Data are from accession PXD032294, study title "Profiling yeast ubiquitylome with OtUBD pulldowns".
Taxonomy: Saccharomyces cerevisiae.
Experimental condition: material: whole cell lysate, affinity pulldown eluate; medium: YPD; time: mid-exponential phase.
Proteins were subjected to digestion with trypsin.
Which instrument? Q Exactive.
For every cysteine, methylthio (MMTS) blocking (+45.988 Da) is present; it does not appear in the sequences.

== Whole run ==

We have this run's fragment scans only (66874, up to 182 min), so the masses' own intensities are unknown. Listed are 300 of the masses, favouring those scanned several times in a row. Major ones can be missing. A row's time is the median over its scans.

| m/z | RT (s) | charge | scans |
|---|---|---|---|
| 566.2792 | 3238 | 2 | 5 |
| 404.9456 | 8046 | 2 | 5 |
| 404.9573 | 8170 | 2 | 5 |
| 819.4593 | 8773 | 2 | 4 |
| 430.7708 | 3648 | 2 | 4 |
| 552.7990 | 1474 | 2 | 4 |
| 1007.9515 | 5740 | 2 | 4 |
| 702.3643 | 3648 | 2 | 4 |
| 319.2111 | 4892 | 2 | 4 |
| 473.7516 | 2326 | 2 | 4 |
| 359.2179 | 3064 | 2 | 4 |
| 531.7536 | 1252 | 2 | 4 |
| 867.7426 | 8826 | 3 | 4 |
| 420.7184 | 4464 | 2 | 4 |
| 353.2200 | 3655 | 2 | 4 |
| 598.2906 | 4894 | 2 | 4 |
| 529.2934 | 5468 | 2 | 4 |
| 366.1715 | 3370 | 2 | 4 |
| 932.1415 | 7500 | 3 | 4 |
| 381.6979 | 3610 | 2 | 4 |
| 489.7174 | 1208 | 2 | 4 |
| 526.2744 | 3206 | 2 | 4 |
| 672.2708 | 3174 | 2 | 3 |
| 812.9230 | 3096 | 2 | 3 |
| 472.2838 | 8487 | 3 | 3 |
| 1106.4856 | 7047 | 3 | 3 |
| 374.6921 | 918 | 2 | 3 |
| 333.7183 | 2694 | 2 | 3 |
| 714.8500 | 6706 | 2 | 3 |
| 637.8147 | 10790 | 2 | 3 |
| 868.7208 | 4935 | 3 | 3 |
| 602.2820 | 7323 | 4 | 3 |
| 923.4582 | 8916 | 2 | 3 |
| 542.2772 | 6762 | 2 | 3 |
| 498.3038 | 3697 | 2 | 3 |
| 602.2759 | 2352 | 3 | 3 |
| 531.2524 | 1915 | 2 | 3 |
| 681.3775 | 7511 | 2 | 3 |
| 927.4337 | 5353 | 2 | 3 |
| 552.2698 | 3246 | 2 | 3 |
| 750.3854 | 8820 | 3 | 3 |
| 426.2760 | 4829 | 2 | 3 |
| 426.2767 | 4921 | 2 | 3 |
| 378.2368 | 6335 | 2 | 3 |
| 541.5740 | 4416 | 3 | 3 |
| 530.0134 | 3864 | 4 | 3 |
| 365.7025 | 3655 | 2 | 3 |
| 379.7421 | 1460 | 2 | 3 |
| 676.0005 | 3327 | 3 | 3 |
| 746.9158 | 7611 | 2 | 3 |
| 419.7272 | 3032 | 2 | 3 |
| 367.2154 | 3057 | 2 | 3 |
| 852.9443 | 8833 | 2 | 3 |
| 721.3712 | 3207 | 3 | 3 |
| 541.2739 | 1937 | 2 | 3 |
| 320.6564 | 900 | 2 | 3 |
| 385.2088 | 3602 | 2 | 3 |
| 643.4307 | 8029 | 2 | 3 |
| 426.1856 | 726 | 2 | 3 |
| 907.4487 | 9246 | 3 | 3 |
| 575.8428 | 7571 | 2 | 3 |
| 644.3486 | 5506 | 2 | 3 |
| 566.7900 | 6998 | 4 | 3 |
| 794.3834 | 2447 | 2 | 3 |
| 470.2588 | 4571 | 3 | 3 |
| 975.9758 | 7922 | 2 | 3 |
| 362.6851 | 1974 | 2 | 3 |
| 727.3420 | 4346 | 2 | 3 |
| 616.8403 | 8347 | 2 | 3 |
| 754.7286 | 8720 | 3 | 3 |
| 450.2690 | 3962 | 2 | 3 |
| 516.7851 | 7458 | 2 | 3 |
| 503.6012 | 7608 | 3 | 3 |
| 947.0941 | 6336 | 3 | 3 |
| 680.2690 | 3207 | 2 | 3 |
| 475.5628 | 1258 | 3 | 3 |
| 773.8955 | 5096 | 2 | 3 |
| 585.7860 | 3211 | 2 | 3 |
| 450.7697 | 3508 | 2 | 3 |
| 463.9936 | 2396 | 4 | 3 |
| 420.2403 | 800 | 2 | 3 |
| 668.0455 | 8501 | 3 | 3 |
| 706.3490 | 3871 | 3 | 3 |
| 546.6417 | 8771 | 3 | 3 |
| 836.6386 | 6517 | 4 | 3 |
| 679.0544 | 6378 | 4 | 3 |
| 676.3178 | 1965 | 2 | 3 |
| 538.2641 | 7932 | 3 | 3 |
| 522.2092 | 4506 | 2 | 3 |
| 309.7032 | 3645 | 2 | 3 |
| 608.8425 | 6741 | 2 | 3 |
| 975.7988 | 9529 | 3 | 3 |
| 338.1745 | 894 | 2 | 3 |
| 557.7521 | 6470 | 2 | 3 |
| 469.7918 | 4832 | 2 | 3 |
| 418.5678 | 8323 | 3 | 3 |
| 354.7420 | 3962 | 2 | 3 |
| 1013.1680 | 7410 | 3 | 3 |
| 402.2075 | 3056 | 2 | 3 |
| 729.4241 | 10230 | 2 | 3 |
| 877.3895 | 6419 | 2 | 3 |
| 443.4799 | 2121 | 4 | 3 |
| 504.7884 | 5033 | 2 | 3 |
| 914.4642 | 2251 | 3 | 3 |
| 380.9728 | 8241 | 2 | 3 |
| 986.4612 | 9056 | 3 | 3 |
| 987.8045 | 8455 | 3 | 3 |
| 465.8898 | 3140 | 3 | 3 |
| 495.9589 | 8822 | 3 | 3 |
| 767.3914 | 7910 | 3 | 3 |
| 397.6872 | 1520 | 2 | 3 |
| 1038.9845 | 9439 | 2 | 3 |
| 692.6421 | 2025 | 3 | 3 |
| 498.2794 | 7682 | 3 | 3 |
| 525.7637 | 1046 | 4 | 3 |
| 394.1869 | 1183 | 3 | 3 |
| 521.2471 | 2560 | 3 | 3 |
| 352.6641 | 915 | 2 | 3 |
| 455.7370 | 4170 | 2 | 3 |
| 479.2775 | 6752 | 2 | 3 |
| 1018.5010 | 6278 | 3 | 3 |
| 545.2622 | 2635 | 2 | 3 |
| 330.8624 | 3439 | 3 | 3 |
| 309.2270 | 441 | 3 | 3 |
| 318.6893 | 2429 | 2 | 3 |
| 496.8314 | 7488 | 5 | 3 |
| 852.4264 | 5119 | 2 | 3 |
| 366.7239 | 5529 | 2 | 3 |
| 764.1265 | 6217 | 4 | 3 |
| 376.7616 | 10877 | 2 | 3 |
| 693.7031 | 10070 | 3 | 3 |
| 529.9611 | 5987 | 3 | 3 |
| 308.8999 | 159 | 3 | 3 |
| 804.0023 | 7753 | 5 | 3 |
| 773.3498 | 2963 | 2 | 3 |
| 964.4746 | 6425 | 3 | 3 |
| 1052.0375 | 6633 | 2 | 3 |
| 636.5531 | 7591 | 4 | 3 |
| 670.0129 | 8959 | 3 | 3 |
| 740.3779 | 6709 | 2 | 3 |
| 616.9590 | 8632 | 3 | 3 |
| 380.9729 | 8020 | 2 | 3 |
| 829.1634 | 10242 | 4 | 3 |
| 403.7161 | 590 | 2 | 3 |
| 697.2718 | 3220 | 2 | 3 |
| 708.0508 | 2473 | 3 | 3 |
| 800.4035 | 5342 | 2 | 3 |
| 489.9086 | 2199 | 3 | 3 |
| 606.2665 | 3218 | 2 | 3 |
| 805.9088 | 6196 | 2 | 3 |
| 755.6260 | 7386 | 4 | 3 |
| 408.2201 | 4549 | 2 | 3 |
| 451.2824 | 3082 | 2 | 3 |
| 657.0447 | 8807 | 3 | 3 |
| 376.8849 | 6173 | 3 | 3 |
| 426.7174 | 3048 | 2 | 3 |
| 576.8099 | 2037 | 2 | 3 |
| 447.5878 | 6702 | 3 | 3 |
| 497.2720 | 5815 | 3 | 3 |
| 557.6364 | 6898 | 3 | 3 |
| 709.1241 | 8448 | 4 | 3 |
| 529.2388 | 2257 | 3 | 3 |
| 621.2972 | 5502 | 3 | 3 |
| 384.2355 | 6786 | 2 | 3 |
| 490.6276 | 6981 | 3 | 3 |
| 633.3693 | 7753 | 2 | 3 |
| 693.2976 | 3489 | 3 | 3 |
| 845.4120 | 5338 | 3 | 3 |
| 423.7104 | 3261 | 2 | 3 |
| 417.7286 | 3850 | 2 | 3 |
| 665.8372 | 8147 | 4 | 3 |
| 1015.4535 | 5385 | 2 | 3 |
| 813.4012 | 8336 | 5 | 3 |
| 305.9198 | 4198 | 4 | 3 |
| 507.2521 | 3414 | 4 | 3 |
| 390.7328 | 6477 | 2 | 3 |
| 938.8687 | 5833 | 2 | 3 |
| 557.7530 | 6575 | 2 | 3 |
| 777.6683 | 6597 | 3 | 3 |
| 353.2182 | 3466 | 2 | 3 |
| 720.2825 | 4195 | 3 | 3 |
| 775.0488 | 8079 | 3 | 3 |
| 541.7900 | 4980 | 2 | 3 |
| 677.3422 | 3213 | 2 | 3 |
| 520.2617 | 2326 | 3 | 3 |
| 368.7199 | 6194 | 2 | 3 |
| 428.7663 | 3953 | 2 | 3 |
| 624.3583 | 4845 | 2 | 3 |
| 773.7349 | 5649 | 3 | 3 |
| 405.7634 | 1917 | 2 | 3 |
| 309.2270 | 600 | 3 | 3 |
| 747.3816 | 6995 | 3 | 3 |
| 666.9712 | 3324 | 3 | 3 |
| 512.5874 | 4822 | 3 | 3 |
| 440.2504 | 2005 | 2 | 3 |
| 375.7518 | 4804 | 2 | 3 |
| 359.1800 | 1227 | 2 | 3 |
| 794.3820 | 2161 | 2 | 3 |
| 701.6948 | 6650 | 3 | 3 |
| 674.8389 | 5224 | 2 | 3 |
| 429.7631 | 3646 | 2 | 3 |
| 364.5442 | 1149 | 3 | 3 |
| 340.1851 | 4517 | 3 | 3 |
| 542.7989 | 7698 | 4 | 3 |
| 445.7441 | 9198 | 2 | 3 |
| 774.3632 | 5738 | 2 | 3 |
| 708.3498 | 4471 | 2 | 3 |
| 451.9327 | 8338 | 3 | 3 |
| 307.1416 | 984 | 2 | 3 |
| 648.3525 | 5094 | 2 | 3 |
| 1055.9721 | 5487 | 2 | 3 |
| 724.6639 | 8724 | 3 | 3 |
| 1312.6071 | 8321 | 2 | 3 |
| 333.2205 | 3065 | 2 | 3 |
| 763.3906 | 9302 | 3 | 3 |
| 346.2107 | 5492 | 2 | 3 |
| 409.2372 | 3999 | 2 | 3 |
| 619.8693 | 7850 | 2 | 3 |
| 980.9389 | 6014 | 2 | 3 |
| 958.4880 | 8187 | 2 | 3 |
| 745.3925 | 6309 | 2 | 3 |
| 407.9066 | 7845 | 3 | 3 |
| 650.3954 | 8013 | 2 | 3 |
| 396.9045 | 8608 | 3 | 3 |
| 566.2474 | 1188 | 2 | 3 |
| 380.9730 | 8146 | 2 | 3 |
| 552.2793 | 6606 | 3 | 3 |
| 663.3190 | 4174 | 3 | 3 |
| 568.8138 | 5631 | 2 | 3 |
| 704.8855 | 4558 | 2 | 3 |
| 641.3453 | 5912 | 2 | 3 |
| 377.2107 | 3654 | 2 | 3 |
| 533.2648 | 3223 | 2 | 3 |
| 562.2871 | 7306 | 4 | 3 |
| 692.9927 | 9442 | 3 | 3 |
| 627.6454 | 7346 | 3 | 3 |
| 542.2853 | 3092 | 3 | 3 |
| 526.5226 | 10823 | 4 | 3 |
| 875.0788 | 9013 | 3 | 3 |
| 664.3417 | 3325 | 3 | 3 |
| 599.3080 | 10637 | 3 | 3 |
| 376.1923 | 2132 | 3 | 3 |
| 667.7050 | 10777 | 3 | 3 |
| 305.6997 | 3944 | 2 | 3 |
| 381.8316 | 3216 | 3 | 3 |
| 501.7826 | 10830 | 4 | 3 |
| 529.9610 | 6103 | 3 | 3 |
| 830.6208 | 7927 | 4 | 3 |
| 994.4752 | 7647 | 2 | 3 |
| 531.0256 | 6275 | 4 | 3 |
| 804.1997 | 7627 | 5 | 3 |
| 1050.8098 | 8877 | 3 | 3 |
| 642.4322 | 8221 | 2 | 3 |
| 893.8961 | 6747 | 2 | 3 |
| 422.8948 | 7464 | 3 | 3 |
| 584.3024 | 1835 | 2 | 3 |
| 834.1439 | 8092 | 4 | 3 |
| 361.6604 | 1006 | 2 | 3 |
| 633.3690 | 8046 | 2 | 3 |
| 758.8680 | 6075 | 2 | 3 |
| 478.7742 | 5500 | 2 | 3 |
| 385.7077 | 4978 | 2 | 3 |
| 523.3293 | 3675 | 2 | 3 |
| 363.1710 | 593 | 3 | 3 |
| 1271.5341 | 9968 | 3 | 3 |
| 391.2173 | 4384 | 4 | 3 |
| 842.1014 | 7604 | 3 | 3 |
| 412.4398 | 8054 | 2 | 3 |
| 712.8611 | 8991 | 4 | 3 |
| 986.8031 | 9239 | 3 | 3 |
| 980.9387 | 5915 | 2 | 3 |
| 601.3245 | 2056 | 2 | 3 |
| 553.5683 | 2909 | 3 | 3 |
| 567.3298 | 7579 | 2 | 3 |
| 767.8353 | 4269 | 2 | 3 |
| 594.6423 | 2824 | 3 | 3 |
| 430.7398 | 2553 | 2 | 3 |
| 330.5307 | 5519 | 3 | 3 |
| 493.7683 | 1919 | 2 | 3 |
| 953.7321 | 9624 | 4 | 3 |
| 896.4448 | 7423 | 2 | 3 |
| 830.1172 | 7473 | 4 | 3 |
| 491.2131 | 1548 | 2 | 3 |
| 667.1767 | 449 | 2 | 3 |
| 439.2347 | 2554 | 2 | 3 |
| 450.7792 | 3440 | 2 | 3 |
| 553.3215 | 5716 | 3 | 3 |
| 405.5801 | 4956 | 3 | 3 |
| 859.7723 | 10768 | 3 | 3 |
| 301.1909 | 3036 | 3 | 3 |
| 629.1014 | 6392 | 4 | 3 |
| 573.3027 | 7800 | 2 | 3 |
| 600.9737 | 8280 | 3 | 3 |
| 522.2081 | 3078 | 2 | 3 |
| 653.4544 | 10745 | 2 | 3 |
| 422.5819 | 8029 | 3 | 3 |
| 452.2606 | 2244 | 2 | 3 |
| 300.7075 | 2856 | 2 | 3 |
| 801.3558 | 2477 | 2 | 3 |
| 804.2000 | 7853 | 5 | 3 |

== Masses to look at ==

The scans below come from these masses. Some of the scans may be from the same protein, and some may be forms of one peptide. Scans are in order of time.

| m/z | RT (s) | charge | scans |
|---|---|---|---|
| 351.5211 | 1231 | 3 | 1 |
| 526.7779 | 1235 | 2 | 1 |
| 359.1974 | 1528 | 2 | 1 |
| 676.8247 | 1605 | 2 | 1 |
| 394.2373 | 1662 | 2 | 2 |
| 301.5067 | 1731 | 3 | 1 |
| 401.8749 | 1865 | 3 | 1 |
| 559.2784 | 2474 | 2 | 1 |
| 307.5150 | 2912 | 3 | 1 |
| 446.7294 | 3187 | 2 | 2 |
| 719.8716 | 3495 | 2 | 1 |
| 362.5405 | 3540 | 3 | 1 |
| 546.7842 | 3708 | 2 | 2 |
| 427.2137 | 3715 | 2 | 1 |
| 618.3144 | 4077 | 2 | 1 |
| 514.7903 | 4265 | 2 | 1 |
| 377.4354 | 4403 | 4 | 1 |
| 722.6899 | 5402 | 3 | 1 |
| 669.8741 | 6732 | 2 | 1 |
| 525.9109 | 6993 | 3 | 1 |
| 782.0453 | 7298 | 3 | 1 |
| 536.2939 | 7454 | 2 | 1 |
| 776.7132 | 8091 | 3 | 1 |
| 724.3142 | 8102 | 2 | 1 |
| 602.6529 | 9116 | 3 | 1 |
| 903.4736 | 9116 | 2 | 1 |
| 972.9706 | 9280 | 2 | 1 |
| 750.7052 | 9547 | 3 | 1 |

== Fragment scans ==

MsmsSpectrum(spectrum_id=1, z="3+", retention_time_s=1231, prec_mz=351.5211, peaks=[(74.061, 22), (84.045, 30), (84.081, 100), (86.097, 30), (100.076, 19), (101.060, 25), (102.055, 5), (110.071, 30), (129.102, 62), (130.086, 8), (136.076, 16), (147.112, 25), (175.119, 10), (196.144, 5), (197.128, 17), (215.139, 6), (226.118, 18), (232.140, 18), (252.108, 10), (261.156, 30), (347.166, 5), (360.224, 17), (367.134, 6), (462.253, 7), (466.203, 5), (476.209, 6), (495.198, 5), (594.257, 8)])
Possible identities:
#1 VNHDQVVNK - secure
Source protein: tRNA (uracil-O(2)-)-methyltransferase (TRM44, Q02648)
Assigned peaks:
147.112	y(1)
74.061	y(1) 2+
261.156	y(2)
360.224	y(3)
466.203	b(4)
594.257	b(5)
347.166	b(6) 2+
129.102	y(1)-H2O
130.086	y(1)-NH3
367.134	int. NHD
84.045	Q-NH3 immonium
84.081	K-NH3 immonium
110.071	H immonium

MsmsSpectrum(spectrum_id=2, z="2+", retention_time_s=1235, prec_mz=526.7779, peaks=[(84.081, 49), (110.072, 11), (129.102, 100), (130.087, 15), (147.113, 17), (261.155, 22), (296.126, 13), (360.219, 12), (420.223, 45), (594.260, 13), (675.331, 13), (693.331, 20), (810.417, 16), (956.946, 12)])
Same neutral mass as scan 1, at another charge and at about the same time. Recurring here: that scan's b(5), y(1), y(2) and y(3).
Possible identities:
#1 VNHDQVVNK - secure
Source protein: tRNA (uracil-O(2)-)-methyltransferase (TRM44, Q02648)
Assigned peaks:
147.113	y(1)
261.155	y(2)
360.219	y(3)
420.223	y(7) 2+
594.260	b(5)
693.331	b(6)
129.102	y(1)-H2O
130.087	y(1)-NH3
84.081	K-NH3 immonium
110.072	H immonium

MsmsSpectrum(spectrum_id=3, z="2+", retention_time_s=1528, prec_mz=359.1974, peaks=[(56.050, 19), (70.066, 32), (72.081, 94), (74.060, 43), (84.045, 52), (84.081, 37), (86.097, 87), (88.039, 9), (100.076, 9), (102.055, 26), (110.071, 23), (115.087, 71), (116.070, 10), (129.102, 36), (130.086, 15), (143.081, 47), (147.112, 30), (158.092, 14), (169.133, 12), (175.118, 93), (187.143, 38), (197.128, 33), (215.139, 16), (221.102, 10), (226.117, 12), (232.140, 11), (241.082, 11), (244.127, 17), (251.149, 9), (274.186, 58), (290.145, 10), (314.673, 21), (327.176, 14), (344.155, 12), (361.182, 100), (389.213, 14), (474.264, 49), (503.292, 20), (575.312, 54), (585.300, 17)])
Possible identities:
#1 AATLADR - secure
Source protein: Ribose-phosphate pyrophosphokinase 3 (PRS3, P38689)
Assigned peaks:
175.118	y(1)
290.145	y(2)
361.182	y(3)
474.264	y(4)
575.312	y(5)
143.081	b(2)
244.127	b(3)
158.092	y(1)-NH3
344.155	y(3)-NH3
314.673	y(6)-H2O 2+
226.117	b(3)-H2O
115.087	a(2)
187.143	int. TL-CO
197.128	int. TL-H2O
215.139	int. TL
74.060	T immonium
86.097	L/I immonium
88.039	D immonium

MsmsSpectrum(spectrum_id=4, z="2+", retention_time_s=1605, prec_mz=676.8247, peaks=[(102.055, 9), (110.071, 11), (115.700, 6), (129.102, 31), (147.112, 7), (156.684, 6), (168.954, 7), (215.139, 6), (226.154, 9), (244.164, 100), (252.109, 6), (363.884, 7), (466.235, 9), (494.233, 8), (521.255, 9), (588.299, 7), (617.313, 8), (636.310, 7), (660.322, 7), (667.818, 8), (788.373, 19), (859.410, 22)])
Possible identities:
#1 EINHAAEAGSEPK - secure
Source protein: tRNA (uracil-O(2)-)-methyltransferase (TRM44, Q02648)
Assigned peaks:
147.112	y(1)
244.164	y(2)
588.299	y(6)
788.373	y(8)
859.410	y(9)
494.233	b(4)
636.310	b(6)
129.102	y(1)-H2O
226.154	y(2)-H2O
102.055	a(1)
215.139	a(2)
466.235	a(4)
667.818	p-H2O 2+
252.109	int. NH
110.071	H immonium

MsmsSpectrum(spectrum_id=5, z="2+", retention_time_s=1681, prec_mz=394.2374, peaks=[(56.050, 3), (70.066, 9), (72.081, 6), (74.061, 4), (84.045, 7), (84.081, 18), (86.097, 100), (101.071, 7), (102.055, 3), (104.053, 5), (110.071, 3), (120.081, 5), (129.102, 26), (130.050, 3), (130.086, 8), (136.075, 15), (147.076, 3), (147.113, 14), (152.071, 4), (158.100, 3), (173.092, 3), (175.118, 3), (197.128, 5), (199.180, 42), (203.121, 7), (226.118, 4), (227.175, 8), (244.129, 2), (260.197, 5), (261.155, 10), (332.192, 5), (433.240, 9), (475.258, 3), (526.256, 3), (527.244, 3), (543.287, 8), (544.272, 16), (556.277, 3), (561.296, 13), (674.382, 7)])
Possible identities:
#1 LLQTANK - secure
Source protein: tRNA (uracil-O(2)-)-methyltransferase (TRM44, Q02648)
Assigned peaks:
147.113	y(1)
261.155	y(2)
332.192	y(3)
433.240	y(4)
561.296	y(5)
674.382	y(6)
227.175	b(2)
129.102	y(1)-H2O
130.086	y(1)-NH3
244.129	y(2)-NH3
543.287	y(5)-H2O
544.272	y(5)-NH3
199.180	a(2)
173.092	int. TA
74.061	T immonium
84.045	Q-NH3 immonium
84.081	K-NH3 immonium
86.097	L/I immonium
101.071	Q immonium

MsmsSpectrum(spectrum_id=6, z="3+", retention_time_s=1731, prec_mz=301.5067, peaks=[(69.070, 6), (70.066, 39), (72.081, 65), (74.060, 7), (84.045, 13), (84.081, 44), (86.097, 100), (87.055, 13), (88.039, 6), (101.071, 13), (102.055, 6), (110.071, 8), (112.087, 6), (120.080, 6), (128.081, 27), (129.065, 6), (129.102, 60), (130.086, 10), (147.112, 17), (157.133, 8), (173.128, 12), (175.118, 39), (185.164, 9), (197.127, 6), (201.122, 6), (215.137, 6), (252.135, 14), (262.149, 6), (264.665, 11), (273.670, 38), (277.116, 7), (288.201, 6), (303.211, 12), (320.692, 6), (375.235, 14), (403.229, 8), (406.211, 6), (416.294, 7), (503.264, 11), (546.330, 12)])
Possible identities:
#1 NELGSVKR - probable
Source protein: DNA primase small subunit (PRI1, P10363)
Assigned peaks:
175.118	y(1)
303.211	y(2)
546.330	y(5)
273.670	y(5) 2+
264.665	y(5)-H2O 2+
87.055	a(1)
72.081	V immonium
84.045	E-H2O immonium
84.081	K-NH3 immonium
86.097	L/I immonium
102.055	E immonium
112.087	R-NH3 immonium

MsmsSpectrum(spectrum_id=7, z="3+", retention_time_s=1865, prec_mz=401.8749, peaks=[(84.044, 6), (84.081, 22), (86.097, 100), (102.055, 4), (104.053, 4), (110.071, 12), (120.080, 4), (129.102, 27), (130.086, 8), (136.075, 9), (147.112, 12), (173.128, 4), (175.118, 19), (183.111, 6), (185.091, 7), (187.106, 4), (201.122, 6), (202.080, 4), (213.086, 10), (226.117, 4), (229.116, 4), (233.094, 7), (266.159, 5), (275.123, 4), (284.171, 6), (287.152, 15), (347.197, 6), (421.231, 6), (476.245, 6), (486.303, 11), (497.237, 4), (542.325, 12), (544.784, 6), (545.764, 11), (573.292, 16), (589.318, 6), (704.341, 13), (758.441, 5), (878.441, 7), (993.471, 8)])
Possible identities:
#1 IPDSELQHHK - secure
Source protein: Lon protease homolog, mitochondrial (PIM1, P36775)
Assigned peaks:
147.112	y(1)
284.171	y(2)
421.231	y(3)
878.441	y(7)
993.471	y(8)
497.237	y(8) 2+
545.764	y(9) 2+
129.102	y(1)-H2O
130.086	y(1)-NH3
266.159	y(2)-H2O
185.091	int. PD-CO
213.086	int. PD
275.123	int. HH
84.044	E-H2O immonium
84.081	K-NH3 immonium
86.097	L/I immonium
102.055	E immonium
110.071	H immonium

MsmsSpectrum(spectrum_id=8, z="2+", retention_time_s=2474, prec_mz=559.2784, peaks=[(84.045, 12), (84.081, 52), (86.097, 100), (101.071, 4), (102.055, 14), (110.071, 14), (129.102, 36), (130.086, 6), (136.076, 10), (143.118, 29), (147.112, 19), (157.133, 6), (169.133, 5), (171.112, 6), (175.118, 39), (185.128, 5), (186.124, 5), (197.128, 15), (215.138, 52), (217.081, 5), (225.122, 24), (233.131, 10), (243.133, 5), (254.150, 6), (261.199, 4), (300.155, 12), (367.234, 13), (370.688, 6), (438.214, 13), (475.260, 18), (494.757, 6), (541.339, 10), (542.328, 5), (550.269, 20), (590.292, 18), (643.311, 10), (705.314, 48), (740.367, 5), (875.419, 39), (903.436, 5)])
Possible identities:
#1 ELGIDDGRDK - secure
Source protein: Lon protease homolog, mitochondrial (PIM1, P36775)
Assigned peaks:
147.112	y(1)
475.260	y(4)
590.292	y(5)
705.314	y(6)
875.419	y(8)
438.214	y(8) 2+
494.757	y(9) 2+
243.133	b(2)
300.155	b(3)
129.102	y(1)-H2O
130.086	y(1)-NH3
225.122	b(2)-H2O
102.055	a(1)
215.138	a(2)
550.269	p-H2O 2+
143.118	int. LG-CO
171.112	int. LG
84.045	E-H2O immonium
84.081	K-NH3 immonium
86.097	L/I immonium

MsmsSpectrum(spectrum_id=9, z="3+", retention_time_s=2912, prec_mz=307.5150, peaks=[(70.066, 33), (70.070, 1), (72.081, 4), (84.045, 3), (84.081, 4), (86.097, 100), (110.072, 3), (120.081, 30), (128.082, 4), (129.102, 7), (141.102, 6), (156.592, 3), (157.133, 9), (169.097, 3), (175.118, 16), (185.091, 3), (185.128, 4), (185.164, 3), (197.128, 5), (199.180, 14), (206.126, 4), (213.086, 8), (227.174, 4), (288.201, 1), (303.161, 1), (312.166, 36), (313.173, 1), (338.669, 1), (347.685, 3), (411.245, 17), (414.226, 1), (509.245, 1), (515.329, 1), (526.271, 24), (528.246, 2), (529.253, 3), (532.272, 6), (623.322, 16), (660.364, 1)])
Possible identities:
#1 LLAPDVHR - secure
Source protein: Ribose-phosphate pyrophosphokinase 3 (PRS3, P38689)
Assigned peaks:
175.118	y(1)
156.592	y(2) 2+
411.245	y(3)
206.126	y(3) 2+
526.271	y(4)
623.322	y(5)
312.166	y(5) 2+
347.685	y(6) 2+
227.174	b(2)
509.245	y(4)-NH3
303.161	y(5)-H2O 2+
199.180	a(2)
141.102	int. AP-CO
157.133	int. LA-CO
169.097	int. AP
185.091	int. PD-CO
185.128	int. LA
213.086	int. PD
70.066	P immonium
72.081	V immonium
86.097	L/I immonium
110.072	H immonium

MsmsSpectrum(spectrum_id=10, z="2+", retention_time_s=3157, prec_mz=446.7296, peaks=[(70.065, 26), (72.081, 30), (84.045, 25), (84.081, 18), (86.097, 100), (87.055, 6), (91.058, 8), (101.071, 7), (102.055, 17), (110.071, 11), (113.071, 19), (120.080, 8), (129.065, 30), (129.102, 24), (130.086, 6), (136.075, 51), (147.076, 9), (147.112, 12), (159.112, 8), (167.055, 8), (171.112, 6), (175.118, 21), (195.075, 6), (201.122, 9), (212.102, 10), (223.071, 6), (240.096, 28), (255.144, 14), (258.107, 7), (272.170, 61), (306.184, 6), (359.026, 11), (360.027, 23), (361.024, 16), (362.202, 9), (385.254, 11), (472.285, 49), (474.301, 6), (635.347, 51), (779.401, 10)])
Possible identities:
#1 EQYSIPR - secure
Source protein: Lon protease homolog, mitochondrial (PIM1, P36775)
Assigned peaks:
175.118	y(1)
272.170	y(2)
385.254	y(3)
472.285	y(4)
635.347	y(5)
258.107	b(2)
255.144	y(2)-NH3
240.096	b(2)-H2O
102.055	a(1)
201.122	int. SI
70.065	P immonium
84.045	E-H2O immonium
86.097	L/I immonium
101.071	Q immonium
136.075	Y immonium

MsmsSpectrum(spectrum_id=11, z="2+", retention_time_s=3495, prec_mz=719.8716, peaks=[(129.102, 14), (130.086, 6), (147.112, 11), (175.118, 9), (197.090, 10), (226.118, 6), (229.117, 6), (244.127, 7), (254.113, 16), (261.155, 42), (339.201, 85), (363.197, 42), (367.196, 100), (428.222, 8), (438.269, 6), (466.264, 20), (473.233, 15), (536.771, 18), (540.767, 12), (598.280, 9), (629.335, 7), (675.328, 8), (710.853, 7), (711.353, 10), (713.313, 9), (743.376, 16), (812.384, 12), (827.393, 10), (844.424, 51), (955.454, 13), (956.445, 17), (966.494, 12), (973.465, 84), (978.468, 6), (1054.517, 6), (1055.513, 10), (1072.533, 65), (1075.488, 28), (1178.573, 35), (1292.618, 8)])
Possible identities:
#1 VN[-17.0265]GIVETNRPDNK - favoured
Source protein: 26S proteasome regulatory subunit RPN7 (RPN7, Q06103), if the peptide is right
Assigned peaks:
147.112	y(1)
261.155	y(2)
473.233	y(4)
629.335	y(5)
743.376	y(6)
844.424	y(7)
973.465	y(8)
1072.533	y(9)
536.771	y(9) 2+
197.090	b(2)
254.113	b(3)
367.196	b(4)
466.264	b(5)
966.494	b(9)
1178.573	b(11)
1292.618	b(12)
129.102	y(1)-H2O
130.086	y(1)-NH3
244.127	y(2)-NH3
827.393	y(7)-NH3
955.454	y(8)-H2O
956.445	y(8)-NH3
1054.517	y(9)-H2O
1055.513	y(9)-NH3
226.118	a(3)
339.201	a(4)
438.269	a(5)
710.853	p-H2O 2+
711.353	p-NH3 2+
229.117	int. VE

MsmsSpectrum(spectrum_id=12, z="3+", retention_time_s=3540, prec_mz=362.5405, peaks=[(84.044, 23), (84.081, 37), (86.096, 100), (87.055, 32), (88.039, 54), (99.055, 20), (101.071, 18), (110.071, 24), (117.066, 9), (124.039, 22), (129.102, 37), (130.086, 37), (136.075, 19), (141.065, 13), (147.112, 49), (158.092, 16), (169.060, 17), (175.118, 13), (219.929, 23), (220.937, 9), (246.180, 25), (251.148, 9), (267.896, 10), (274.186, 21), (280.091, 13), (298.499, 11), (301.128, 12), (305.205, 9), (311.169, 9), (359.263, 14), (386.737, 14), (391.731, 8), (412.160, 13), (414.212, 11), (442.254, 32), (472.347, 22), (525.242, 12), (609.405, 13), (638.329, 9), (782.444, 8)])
Possible identities:
#1 NAQYHLLVK - secure
Source protein: 26S proteasome regulatory subunit RPN7 (RPN7, Q06103)
Assigned peaks:
147.112	y(1)
246.180	y(2)
359.263	y(3)
472.347	y(4)
609.405	y(5)
305.205	y(5) 2+
386.737	y(6) 2+
129.102	y(1)-H2O
130.086	y(1)-NH3
442.254	y(7)-NH3 2+
169.060	b(2)-NH3
87.055	a(1)
158.092	a(2)
251.148	int. HL
301.128	int. YH
414.212	int. YHL
84.044	Q-NH3 immonium
84.081	K-NH3 immonium
86.096	L/I immonium
101.071	Q immonium
110.071	H immonium
136.075	Y immonium

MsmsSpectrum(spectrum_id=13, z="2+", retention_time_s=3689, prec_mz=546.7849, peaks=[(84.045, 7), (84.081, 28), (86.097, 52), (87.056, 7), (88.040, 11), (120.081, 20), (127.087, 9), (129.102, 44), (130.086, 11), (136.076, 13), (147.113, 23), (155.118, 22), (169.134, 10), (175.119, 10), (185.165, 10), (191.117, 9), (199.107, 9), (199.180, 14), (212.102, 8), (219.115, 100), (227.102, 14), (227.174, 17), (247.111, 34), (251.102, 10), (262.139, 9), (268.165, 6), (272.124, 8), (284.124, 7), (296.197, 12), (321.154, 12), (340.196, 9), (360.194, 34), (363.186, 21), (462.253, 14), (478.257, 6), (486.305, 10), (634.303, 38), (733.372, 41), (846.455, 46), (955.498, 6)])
Possible identities:
#1 M[+15.9949]VLVGDVTDK - secure
Source protein: Ribose-phosphate pyrophosphokinase 3 (PRS3, P38689)
Assigned peaks:
147.113	y(1)
262.139	y(2)
363.186	y(3)
462.253	y(4)
634.303	y(6)
733.372	y(7)
846.455	y(8)
247.111	b(2)
360.194	b(3)
129.102	y(1)-H2O
130.086	y(1)-NH3
296.197	b(3)-CH4SO
219.115	a(2)
272.124	int. VGD
84.081	K-NH3 immonium
86.097	L/I immonium
88.040	D immonium

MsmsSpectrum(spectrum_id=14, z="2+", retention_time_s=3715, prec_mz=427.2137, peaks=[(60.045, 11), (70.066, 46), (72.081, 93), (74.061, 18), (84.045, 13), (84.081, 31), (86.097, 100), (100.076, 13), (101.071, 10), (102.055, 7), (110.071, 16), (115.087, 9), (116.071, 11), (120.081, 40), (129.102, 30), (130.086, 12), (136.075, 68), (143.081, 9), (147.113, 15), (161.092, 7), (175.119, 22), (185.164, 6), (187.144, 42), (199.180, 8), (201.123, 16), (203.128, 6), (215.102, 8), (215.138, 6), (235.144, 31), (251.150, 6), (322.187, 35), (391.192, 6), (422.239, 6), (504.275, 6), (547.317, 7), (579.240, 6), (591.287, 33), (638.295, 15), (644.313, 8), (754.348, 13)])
Possible identities:
#1 VYGPDFR - secure
Source protein: tRNA (uracil-O(2)-)-methyltransferase (TRM44, Q02648)
Assigned peaks:
175.119	y(1)
322.187	y(2)
591.287	y(5)
754.348	y(6)
235.144	a(2)
70.066	P immonium
72.081	V immonium
120.081	F immonium
136.075	Y immonium

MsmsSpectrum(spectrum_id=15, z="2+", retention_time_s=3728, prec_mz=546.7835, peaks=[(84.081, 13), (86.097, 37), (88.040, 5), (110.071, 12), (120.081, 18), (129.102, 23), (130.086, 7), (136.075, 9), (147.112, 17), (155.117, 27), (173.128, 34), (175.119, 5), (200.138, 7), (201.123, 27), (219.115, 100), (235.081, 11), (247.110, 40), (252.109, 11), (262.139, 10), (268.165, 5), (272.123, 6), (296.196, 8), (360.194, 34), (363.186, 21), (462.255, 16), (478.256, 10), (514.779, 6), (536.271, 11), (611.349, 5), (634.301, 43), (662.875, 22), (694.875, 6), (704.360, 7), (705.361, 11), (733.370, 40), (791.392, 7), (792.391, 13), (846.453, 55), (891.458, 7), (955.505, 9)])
Same precursor as scan 13. Recurring here: scan 13's b(3), y(1), y(2), y(3), y(4), y(6), y(7) and y(8).
Possible identities:
#1 M[+15.9949]VLVGDVTDK - secure
Source protein: Ribose-phosphate pyrophosphokinase 3 (PRS3, P38689)
Assigned peaks:
147.112	y(1)
262.139	y(2)
363.186	y(3)
462.255	y(4)
634.301	y(6)
733.370	y(7)
846.453	y(8)
247.110	b(2)
360.194	b(3)
129.102	y(1)-H2O
130.086	y(1)-NH3
296.196	b(3)-CH4SO
219.115	a(2)
173.128	int. VT-CO
201.123	int. VT
272.123	int. VGD
84.081	K-NH3 immonium
86.097	L/I immonium
88.040	D immonium

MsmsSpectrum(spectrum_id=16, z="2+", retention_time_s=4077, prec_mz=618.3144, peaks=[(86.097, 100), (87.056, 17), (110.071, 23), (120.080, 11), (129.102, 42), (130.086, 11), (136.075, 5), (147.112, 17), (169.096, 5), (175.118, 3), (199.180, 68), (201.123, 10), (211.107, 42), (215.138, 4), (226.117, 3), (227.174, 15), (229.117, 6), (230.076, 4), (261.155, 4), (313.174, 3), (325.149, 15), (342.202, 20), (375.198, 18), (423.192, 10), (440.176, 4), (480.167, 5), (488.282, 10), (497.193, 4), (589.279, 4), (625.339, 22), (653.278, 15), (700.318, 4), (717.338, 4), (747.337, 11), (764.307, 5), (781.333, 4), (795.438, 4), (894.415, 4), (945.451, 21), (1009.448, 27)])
Possible identities:
#1 LIDLQTEM[+15.9949]EK - secure
Source protein: DNA primase small subunit (PRI1, P10363)
Assigned peaks:
147.112	y(1)
423.192	y(3)
653.278	y(5)
781.333	y(6)
894.415	y(7)
1009.448	y(8)
227.174	b(2)
342.202	b(3)
129.102	y(1)-H2O
130.086	y(1)-NH3
589.279	y(5)-CH4SO
717.338	y(6)-CH4SO
764.307	y(6)-NH3
945.451	y(8)-CH4SO
199.180	a(2)
201.123	int. ID-CO
229.117	int. ID
86.097	L/I immonium

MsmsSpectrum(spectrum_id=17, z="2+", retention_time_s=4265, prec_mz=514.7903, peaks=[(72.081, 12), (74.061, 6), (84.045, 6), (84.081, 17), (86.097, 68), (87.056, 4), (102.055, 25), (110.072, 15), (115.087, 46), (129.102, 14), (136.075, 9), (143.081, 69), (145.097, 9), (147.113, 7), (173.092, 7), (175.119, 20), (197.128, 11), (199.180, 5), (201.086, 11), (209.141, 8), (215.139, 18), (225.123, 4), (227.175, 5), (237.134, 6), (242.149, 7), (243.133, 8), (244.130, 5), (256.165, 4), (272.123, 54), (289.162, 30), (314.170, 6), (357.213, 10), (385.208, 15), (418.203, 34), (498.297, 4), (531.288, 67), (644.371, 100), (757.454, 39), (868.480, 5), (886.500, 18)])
Possible identities:
#1 AAEILLENR - secure
Source protein: Ribose-phosphate pyrophosphokinase 3 (PRS3, P38689)
Assigned peaks:
175.119	y(1)
289.162	y(2)
418.203	y(3)
531.288	y(4)
644.371	y(5)
757.454	y(6)
886.500	y(7)
143.081	b(2)
272.123	b(3)
385.208	b(4)
868.480	y(7)-H2O
115.087	a(2)
244.130	a(3)
357.213	a(4)
173.092	int. AE-CO
199.180	int. IL-CO
201.086	int. AE
215.139	int. EI-CO
225.123	int. EI-H2O
227.175	int. IL
243.133	int. EI
314.170	int. AEI
84.045	E-H2O immonium
86.097	L/I immonium
87.056	N immonium
102.055	E immonium

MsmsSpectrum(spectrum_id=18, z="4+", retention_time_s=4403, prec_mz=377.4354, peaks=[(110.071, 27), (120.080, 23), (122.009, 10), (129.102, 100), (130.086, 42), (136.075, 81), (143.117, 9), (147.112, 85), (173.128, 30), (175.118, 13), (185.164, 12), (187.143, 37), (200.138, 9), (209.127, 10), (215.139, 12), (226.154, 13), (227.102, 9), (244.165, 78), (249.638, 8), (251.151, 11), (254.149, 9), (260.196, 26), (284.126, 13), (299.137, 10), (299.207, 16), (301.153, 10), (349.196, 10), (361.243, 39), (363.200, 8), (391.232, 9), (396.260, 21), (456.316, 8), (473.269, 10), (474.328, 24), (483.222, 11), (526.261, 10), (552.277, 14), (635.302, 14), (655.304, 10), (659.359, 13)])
Possible identities:
#1 ASIHLHCPEGATPK - probable
Source protein: Lon protease homolog, mitochondrial (PIM1, P36775)
Assigned peaks:
147.112	y(1)
244.165	y(2)
473.269	y(5)
659.359	b(6)
129.102	y(1)-H2O
130.086	y(1)-NH3
226.154	y(2)-H2O
254.149	b(3)-H2O
284.126	int. PEG
110.071	H immonium

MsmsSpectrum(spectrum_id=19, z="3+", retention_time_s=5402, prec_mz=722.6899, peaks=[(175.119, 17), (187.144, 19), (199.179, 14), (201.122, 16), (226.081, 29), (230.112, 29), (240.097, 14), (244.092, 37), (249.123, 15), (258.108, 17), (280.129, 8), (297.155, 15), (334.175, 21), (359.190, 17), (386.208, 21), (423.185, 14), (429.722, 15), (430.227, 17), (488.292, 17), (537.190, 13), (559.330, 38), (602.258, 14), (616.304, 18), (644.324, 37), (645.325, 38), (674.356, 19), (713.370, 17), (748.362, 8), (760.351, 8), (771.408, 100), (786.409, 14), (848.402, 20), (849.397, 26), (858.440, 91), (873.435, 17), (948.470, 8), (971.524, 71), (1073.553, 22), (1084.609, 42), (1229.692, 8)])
Possible identities:
#1 ENVNYM[+15.9949]DSIIISPDAGGAKR - probable
Source protein: Ribose-phosphate pyrophosphokinase 3 (PRS3, P38689)
Assigned peaks:
175.119	y(1)
488.292	y(5)
559.330	y(6)
674.356	y(7)
771.408	y(8)
386.208	y(8) 2+
858.440	y(9)
429.722	y(9) 2+
971.524	y(10)
1084.609	y(11)
244.092	b(2)
226.081	b(2)-H2O
602.258	b(5)-H2O
201.122	int. SI

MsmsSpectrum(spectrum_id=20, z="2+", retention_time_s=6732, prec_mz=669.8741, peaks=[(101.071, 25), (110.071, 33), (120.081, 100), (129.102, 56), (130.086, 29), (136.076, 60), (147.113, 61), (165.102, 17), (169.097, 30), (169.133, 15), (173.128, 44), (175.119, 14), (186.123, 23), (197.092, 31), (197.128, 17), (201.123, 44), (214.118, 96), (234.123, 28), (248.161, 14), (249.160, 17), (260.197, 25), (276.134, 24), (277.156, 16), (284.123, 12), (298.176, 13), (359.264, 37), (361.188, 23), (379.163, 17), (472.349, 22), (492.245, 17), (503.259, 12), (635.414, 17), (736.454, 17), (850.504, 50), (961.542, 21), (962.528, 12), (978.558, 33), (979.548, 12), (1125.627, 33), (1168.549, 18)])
Possible identities:
#1 VNFQNTYIVLK - secure
Source protein: tRNA (uracil-O(2)-)-methyltransferase (TRM44, Q02648)
Assigned peaks:
147.113	y(1)
260.197	y(2)
359.264	y(3)
472.349	y(4)
635.414	y(5)
736.454	y(6)
850.504	y(7)
978.558	y(8)
1125.627	y(9)
214.118	b(2)
361.188	b(3)
129.102	y(1)-H2O
130.086	y(1)-NH3
961.542	y(8)-NH3
197.092	b(2)-NH3
186.123	a(2)
249.160	int. YI-CO
276.134	int. FQ
277.156	int. YI
379.163	int. NTY
492.245	int. NTYI
101.071	Q immonium
120.081	F immonium
136.076	Y immonium

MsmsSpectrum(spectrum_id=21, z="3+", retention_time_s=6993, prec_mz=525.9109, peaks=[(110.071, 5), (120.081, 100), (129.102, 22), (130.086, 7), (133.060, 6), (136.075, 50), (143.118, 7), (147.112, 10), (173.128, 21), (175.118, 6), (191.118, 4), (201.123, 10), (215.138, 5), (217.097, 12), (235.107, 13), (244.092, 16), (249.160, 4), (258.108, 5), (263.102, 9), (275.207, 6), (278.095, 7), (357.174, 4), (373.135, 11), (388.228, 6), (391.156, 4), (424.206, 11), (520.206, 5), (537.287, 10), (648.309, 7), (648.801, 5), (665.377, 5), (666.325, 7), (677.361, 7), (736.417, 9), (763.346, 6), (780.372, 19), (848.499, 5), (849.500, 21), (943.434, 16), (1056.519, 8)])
Possible identities:
#1 FDQELYNELCKK - secure
Source protein: 26S proteasome regulatory subunit RPN7 (RPN7, Q06103)
Assigned peaks:
147.112	y(1)
275.207	y(2)
424.206	y(3)
537.287	y(4)
666.325	y(5)
780.372	y(6)
943.434	y(7)
1056.519	y(8)
263.102	b(2)
391.156	b(3)
520.206	b(4)
129.102	y(1)-H2O
130.086	y(1)-NH3
763.346	y(6)-NH3
648.801	y(10)-NH3 2+
235.107	a(2)
244.092	int. DQ
258.108	int. QE
357.174	int. NEL
373.135	int. DQE
120.081	F immonium
136.075	Y immonium

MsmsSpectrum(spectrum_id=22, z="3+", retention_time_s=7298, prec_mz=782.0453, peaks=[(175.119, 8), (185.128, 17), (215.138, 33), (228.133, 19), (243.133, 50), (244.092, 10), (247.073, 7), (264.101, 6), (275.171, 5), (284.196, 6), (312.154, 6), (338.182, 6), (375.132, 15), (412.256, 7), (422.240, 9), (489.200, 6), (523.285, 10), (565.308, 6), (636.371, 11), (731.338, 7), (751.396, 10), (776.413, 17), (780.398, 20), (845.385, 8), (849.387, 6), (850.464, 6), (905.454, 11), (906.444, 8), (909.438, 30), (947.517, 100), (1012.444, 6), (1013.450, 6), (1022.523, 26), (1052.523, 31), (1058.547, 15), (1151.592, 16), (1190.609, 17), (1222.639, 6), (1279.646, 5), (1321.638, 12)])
Possible identities:
#1 LQNM[+15.9949]EVNYNSLLESQNLYR - secure
Source protein: SWI5-dependent HO expression protein 3 (SHE3, P38272)
Assigned peaks:
175.119	y(1)
338.182	y(2)
565.308	y(4)
780.398	y(6)
909.438	y(7)
1022.523	y(8)
1222.639	y(10)
731.338	b(6)
845.385	b(7)

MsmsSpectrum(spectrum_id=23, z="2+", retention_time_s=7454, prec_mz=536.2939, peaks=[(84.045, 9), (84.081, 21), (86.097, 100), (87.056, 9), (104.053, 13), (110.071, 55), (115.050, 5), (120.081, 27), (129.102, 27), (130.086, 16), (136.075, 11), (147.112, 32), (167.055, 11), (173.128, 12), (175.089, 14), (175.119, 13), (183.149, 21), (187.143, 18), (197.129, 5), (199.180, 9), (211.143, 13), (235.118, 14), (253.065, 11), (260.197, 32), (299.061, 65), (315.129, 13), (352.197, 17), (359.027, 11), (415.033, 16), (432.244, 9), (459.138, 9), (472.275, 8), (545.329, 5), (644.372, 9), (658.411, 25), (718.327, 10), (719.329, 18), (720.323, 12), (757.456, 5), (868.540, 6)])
Compared with scan 17, the neutral mass is about 43.01 Da heavier. Shared peaks include scan 17's y(1), y(5) and y(6). Shifted by that mass: scan 17's b(3) to 315.129.
Possible identities:
#1 [+43.0058]-AAEILLENR - uncertain
Source protein: Ribose-phosphate pyrophosphokinase 3 (PRS3, P38689), if the peptide is right
Assigned peaks:
175.119	y(1)
644.372	y(5)
757.456	y(6)
115.050	b(1)
315.129	b(3)
87.056	a(1)
84.045	E-H2O immonium
86.097	L/I immonium

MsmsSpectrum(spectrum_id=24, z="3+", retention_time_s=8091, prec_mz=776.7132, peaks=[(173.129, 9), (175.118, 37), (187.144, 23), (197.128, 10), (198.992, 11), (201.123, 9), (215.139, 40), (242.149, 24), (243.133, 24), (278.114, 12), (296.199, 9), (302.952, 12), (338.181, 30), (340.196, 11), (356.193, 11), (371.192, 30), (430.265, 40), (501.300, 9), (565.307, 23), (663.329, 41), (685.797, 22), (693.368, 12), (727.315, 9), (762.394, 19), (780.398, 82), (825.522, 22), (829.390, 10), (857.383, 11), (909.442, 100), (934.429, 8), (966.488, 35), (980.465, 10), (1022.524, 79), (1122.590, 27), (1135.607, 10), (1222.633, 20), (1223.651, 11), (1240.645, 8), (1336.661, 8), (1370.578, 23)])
Relative to scan 22, this peptide measures about 16.00 Da lighter. Recurring here: scan 22's y(1), y(2), y(4), y(6), y(7), y(8) and y(10). Moved by the same mass: scan 22's b(7) to 829.390.
Possible identities:
#1 LQNMEVNYNSLLESQNLYR - secure
Source protein: SWI5-dependent HO expression protein 3 (SHE3, P38272)
Assigned peaks:
175.118	y(1)
338.181	y(2)
565.307	y(4)
693.368	y(5)
780.398	y(6)
909.442	y(7)
1022.524	y(8)
1135.607	y(9)
1222.633	y(10)
242.149	b(2)
356.193	b(3)
829.390	b(7)
762.394	y(6)-H2O
173.129	int. SL-CO
201.123	int. SL
215.139	int. LE-CO
243.133	int. LE
278.114	int. NY

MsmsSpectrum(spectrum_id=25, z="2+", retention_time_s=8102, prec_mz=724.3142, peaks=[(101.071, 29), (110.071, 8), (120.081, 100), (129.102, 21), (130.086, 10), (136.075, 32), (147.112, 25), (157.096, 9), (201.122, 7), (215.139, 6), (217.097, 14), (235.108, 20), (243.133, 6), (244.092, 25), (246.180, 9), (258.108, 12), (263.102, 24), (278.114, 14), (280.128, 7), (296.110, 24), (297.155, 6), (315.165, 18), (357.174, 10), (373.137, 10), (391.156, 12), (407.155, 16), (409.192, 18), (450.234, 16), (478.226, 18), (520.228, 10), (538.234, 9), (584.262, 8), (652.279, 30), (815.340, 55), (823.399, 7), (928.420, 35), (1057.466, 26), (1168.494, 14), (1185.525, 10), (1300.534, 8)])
Compared with scan 21, the neutral mass is about 128.10 Da lighter. Shared peaks include that scan's b(2), b(3) and y(1). Moved by the same mass: that scan's y(3) to 296.110 (y(2) here), y(4) to 409.192 (y(3) here), y(5) to 538.234 (y(4) here), y(6) to 652.279 (y(5) here), y(7) to 815.340 (y(6) here).
Possible identities:
#1 FDQELYNELCK - secure
Source protein: 26S proteasome regulatory subunit RPN7 (RPN7, Q06103)
Assigned peaks:
147.112	y(1)
296.110	y(2)
409.192	y(3)
538.234	y(4)
652.279	y(5)
815.340	y(6)
928.420	y(7)
1057.466	y(8)
1185.525	y(9)
1300.534	y(10)
263.102	b(2)
391.156	b(3)
129.102	y(1)-H2O
130.086	y(1)-NH3
520.228	y(4)-H2O
1168.494	y(9)-NH3
584.262	y(9)-H2O 2+
235.108	a(2)
215.139	int. EL-CO
243.133	int. EL
244.092	int. DQ
258.108	int. QE
278.114	int. YN
357.174	int. NEL
373.137	int. DQE
407.155	int. YNE
101.071	Q immonium
120.081	F immonium
136.075	Y immonium

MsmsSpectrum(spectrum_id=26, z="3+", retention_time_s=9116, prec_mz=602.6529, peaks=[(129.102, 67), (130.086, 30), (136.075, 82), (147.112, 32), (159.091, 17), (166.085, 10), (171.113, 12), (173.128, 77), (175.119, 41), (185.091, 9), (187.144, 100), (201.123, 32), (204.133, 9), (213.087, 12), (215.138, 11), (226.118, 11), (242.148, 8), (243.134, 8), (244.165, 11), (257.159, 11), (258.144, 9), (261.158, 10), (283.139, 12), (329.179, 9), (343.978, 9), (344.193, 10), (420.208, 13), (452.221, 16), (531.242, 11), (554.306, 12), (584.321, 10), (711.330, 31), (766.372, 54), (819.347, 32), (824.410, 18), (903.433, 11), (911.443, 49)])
Possible identities:
#1 SILGPQWLSLYQTDGK - probable
Source protein: tRNA (uracil-O(2)-)-methyltransferase (TRM44, Q02648)
Assigned peaks:
147.112	y(1)
204.133	y(2)
420.208	y(4)
711.330	y(6)
824.410	y(7)
911.443	y(8)
201.123	b(2)
129.102	y(1)-H2O
130.086	y(1)-NH3
531.242	y(5)-NH3
173.128	a(2)
171.113	int. LG
226.118	int. PQ
283.139	int. GPQ
136.075	Y immonium
159.091	W immonium

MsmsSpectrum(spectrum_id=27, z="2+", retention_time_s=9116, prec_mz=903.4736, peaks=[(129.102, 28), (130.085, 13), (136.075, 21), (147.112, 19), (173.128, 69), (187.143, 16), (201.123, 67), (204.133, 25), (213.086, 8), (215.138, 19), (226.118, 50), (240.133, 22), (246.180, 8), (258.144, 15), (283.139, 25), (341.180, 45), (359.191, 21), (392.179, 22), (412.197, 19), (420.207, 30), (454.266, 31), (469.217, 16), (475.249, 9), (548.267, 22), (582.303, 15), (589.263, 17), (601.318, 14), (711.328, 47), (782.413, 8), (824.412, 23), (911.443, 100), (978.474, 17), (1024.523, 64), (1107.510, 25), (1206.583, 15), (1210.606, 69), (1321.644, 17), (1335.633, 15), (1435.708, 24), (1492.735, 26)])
Same neutral mass as scan 26, in a different charge state and at about the same time. The peaks in common include that scan's b(2), y(1), y(2), y(4), y(6), y(7) and y(8).
Possible identities:
#1 SILGPQWLSLYQTDGK - secure
Source protein: tRNA (uracil-O(2)-)-methyltransferase (TRM44, Q02648)
Assigned peaks:
147.112	y(1)
204.133	y(2)
420.207	y(4)
548.267	y(5)
711.328	y(6)
824.412	y(7)
911.443	y(8)
1024.523	y(9)
1210.606	y(10)
1435.708	y(12)
1492.735	y(13)
201.123	b(2)
782.413	b(7)
129.102	y(1)-H2O
130.085	y(1)-NH3
1321.644	y(11)-NH3
173.128	a(2)
226.118	int. PQ
283.139	int. GPQ
412.197	int. PQW
469.217	int. GPQW
136.075	Y immonium

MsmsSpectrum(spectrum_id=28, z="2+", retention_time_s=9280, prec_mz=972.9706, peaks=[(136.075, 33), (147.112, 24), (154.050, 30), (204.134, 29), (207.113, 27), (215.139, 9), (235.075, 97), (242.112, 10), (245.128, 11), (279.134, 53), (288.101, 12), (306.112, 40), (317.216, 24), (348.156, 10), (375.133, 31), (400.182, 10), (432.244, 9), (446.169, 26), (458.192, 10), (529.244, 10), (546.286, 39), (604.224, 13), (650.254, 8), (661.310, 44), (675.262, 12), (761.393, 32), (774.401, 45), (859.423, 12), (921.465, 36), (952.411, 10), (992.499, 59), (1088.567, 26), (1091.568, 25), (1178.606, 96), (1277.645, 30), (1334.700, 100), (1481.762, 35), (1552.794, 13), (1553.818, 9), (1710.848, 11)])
Possible identities:
#1 SM[+15.9949]ASAFGVSVAFLDNDLGK - secure
Source protein: 26S proteasome regulatory subunit RPN7 (RPN7, Q06103)
Assigned peaks:
147.112	y(1)
204.134	y(2)
317.216	y(3)
432.244	y(4)
546.286	y(5)
661.310	y(6)
774.401	y(7)
921.465	y(8)
992.499	y(9)
1091.568	y(10)
1178.606	y(11)
1334.700	y(13)
1481.762	y(14)
1552.794	y(15)
1710.848	y(17)
235.075	b(2)
306.112	b(3)
242.112	b(3)-CH4SO
288.101	b(3)-H2O
375.133	b(4)-H2O
400.182	b(5)-CH4SO
446.169	b(5)-H2O
650.254	b(7)-H2O

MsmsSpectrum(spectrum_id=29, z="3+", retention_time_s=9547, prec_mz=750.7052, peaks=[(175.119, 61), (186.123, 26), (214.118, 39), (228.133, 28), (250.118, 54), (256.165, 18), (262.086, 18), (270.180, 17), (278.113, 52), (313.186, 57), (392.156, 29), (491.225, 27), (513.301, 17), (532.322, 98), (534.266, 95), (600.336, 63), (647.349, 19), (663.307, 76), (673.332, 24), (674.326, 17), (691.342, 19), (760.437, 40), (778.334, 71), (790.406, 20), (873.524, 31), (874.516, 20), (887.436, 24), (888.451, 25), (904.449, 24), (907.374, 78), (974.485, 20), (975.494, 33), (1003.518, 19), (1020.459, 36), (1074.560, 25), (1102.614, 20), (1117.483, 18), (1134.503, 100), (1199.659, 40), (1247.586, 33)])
Possible identities:
#1 NYNVSLVNVLNLEDEPFDR - secure
Source protein: Lon protease homolog, mitochondrial (PIM1, P36775)
Assigned peaks:
175.119	y(1)
534.266	y(4)
663.307	y(5)
778.334	y(6)
907.374	y(7)
1020.459	y(8)
1134.503	y(9)
1247.586	y(10)
278.113	b(2)
392.156	b(3)
491.225	b(4)
691.342	b(6)
790.406	b(7)
904.449	b(8)
1003.518	b(9)
1117.483	y(9)-NH3
673.332	b(6)-H2O
250.118	a(2)
186.123	int. NV-CO
214.118	int. NV
228.133	int. LN
313.186	int. VNV

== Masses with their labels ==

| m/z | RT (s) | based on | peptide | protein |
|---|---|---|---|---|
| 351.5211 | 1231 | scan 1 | VNHDQVVNK | TRM44 |
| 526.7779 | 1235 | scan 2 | VNHDQVVNK | TRM44 |
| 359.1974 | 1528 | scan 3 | AATLADR | PRS3 |
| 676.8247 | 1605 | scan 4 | EINHAAEAGSEPK | TRM44 |
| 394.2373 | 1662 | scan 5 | LLQTANK | TRM44 |
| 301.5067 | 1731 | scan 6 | NELGSVKR | PRI1 |
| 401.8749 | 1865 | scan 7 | IPDSELQHHK | PIM1 |
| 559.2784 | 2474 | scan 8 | ELGIDDGRDK | PIM1 |
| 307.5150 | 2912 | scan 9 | LLAPDVHR | PRS3 |
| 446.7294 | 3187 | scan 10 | EQYSIPR | PIM1 |
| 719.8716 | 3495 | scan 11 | VN[-17.0265]GIVETNRPDNK (uncertain) | RPN7, if the peptide is right |
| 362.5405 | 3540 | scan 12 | NAQYHLLVK | RPN7 |
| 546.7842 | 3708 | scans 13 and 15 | M[+15.9949]VLVGDVTDK | PRS3 |
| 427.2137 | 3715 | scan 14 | VYGPDFR | TRM44 |
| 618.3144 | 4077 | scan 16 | LIDLQTEM[+15.9949]EK | PRI1 |
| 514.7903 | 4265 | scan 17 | AAEILLENR | PRS3 |
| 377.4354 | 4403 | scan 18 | ASIHLHCPEGATPK | PIM1 |
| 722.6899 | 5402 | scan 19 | ENVNYM[+15.9949]DSIIISPDAGGAKR | PRS3 |
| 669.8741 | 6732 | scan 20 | VNFQNTYIVLK | TRM44 |
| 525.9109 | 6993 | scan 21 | FDQELYNELCKK | RPN7 |
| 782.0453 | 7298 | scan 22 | LQNM[+15.9949]EVNYNSLLESQNLYR | SHE3 |
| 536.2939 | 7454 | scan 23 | [+43.0058]-AAEILLENR (uncertain) | PRS3, if the peptide is right |
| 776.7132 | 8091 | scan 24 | LQNMEVNYNSLLESQNLYR | SHE3 |
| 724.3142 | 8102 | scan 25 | FDQELYNELCK | RPN7 |
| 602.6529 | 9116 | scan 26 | SILGPQWLSLYQTDGK | TRM44 |
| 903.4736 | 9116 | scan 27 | SILGPQWLSLYQTDGK | TRM44 |
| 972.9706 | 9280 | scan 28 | SM[+15.9949]ASAFGVSVAFLDNDLGK | RPN7 |
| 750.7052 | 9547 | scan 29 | NYNVSLVNVLNLEDEPFDR | PIM1 |

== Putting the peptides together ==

- Scans 1, 2, 4, 5, 14, 20, 26 and 27: 6 peptides of tRNA (uracil-O(2)-)-methyltransferase (TRM44, Q02648). These scans cover residues 29-44, 78-90, 233-239, 252-271 and 309-315 of its 567 residues.
- Scans 3, 9, 13, 15, 17 and 19: 5 peptides of Ribose-phosphate pyrophosphokinase 3 (PRS3, P38689). These scans cover residues 8-15, 160-186, 207-216 and 234-242 of its 320 residues. Scan 23 may belong here too.
- Scans 6 and 16: 2 peptides of DNA primase small subunit (PRI1, P10363). These scans cover residues 354-363 and 389-396 of its 409 residues.
- Scans 7, 8, 10, 18 and 29: 5 peptides of Lon protease homolog, mitochondrial (PIM1, P36775). These scans cover residues 334-343, 372-390, 516-525, 585-591 and 998-1011 of its 1133 residues.
- Scans 12, 21, 25 and 28: 4 peptides of 26S proteasome regulatory subunit RPN7 (RPN7, Q06103). These scans cover residues 94-105, 352-370 and 397-405 of its 429 residues. Scan 11 may belong here too.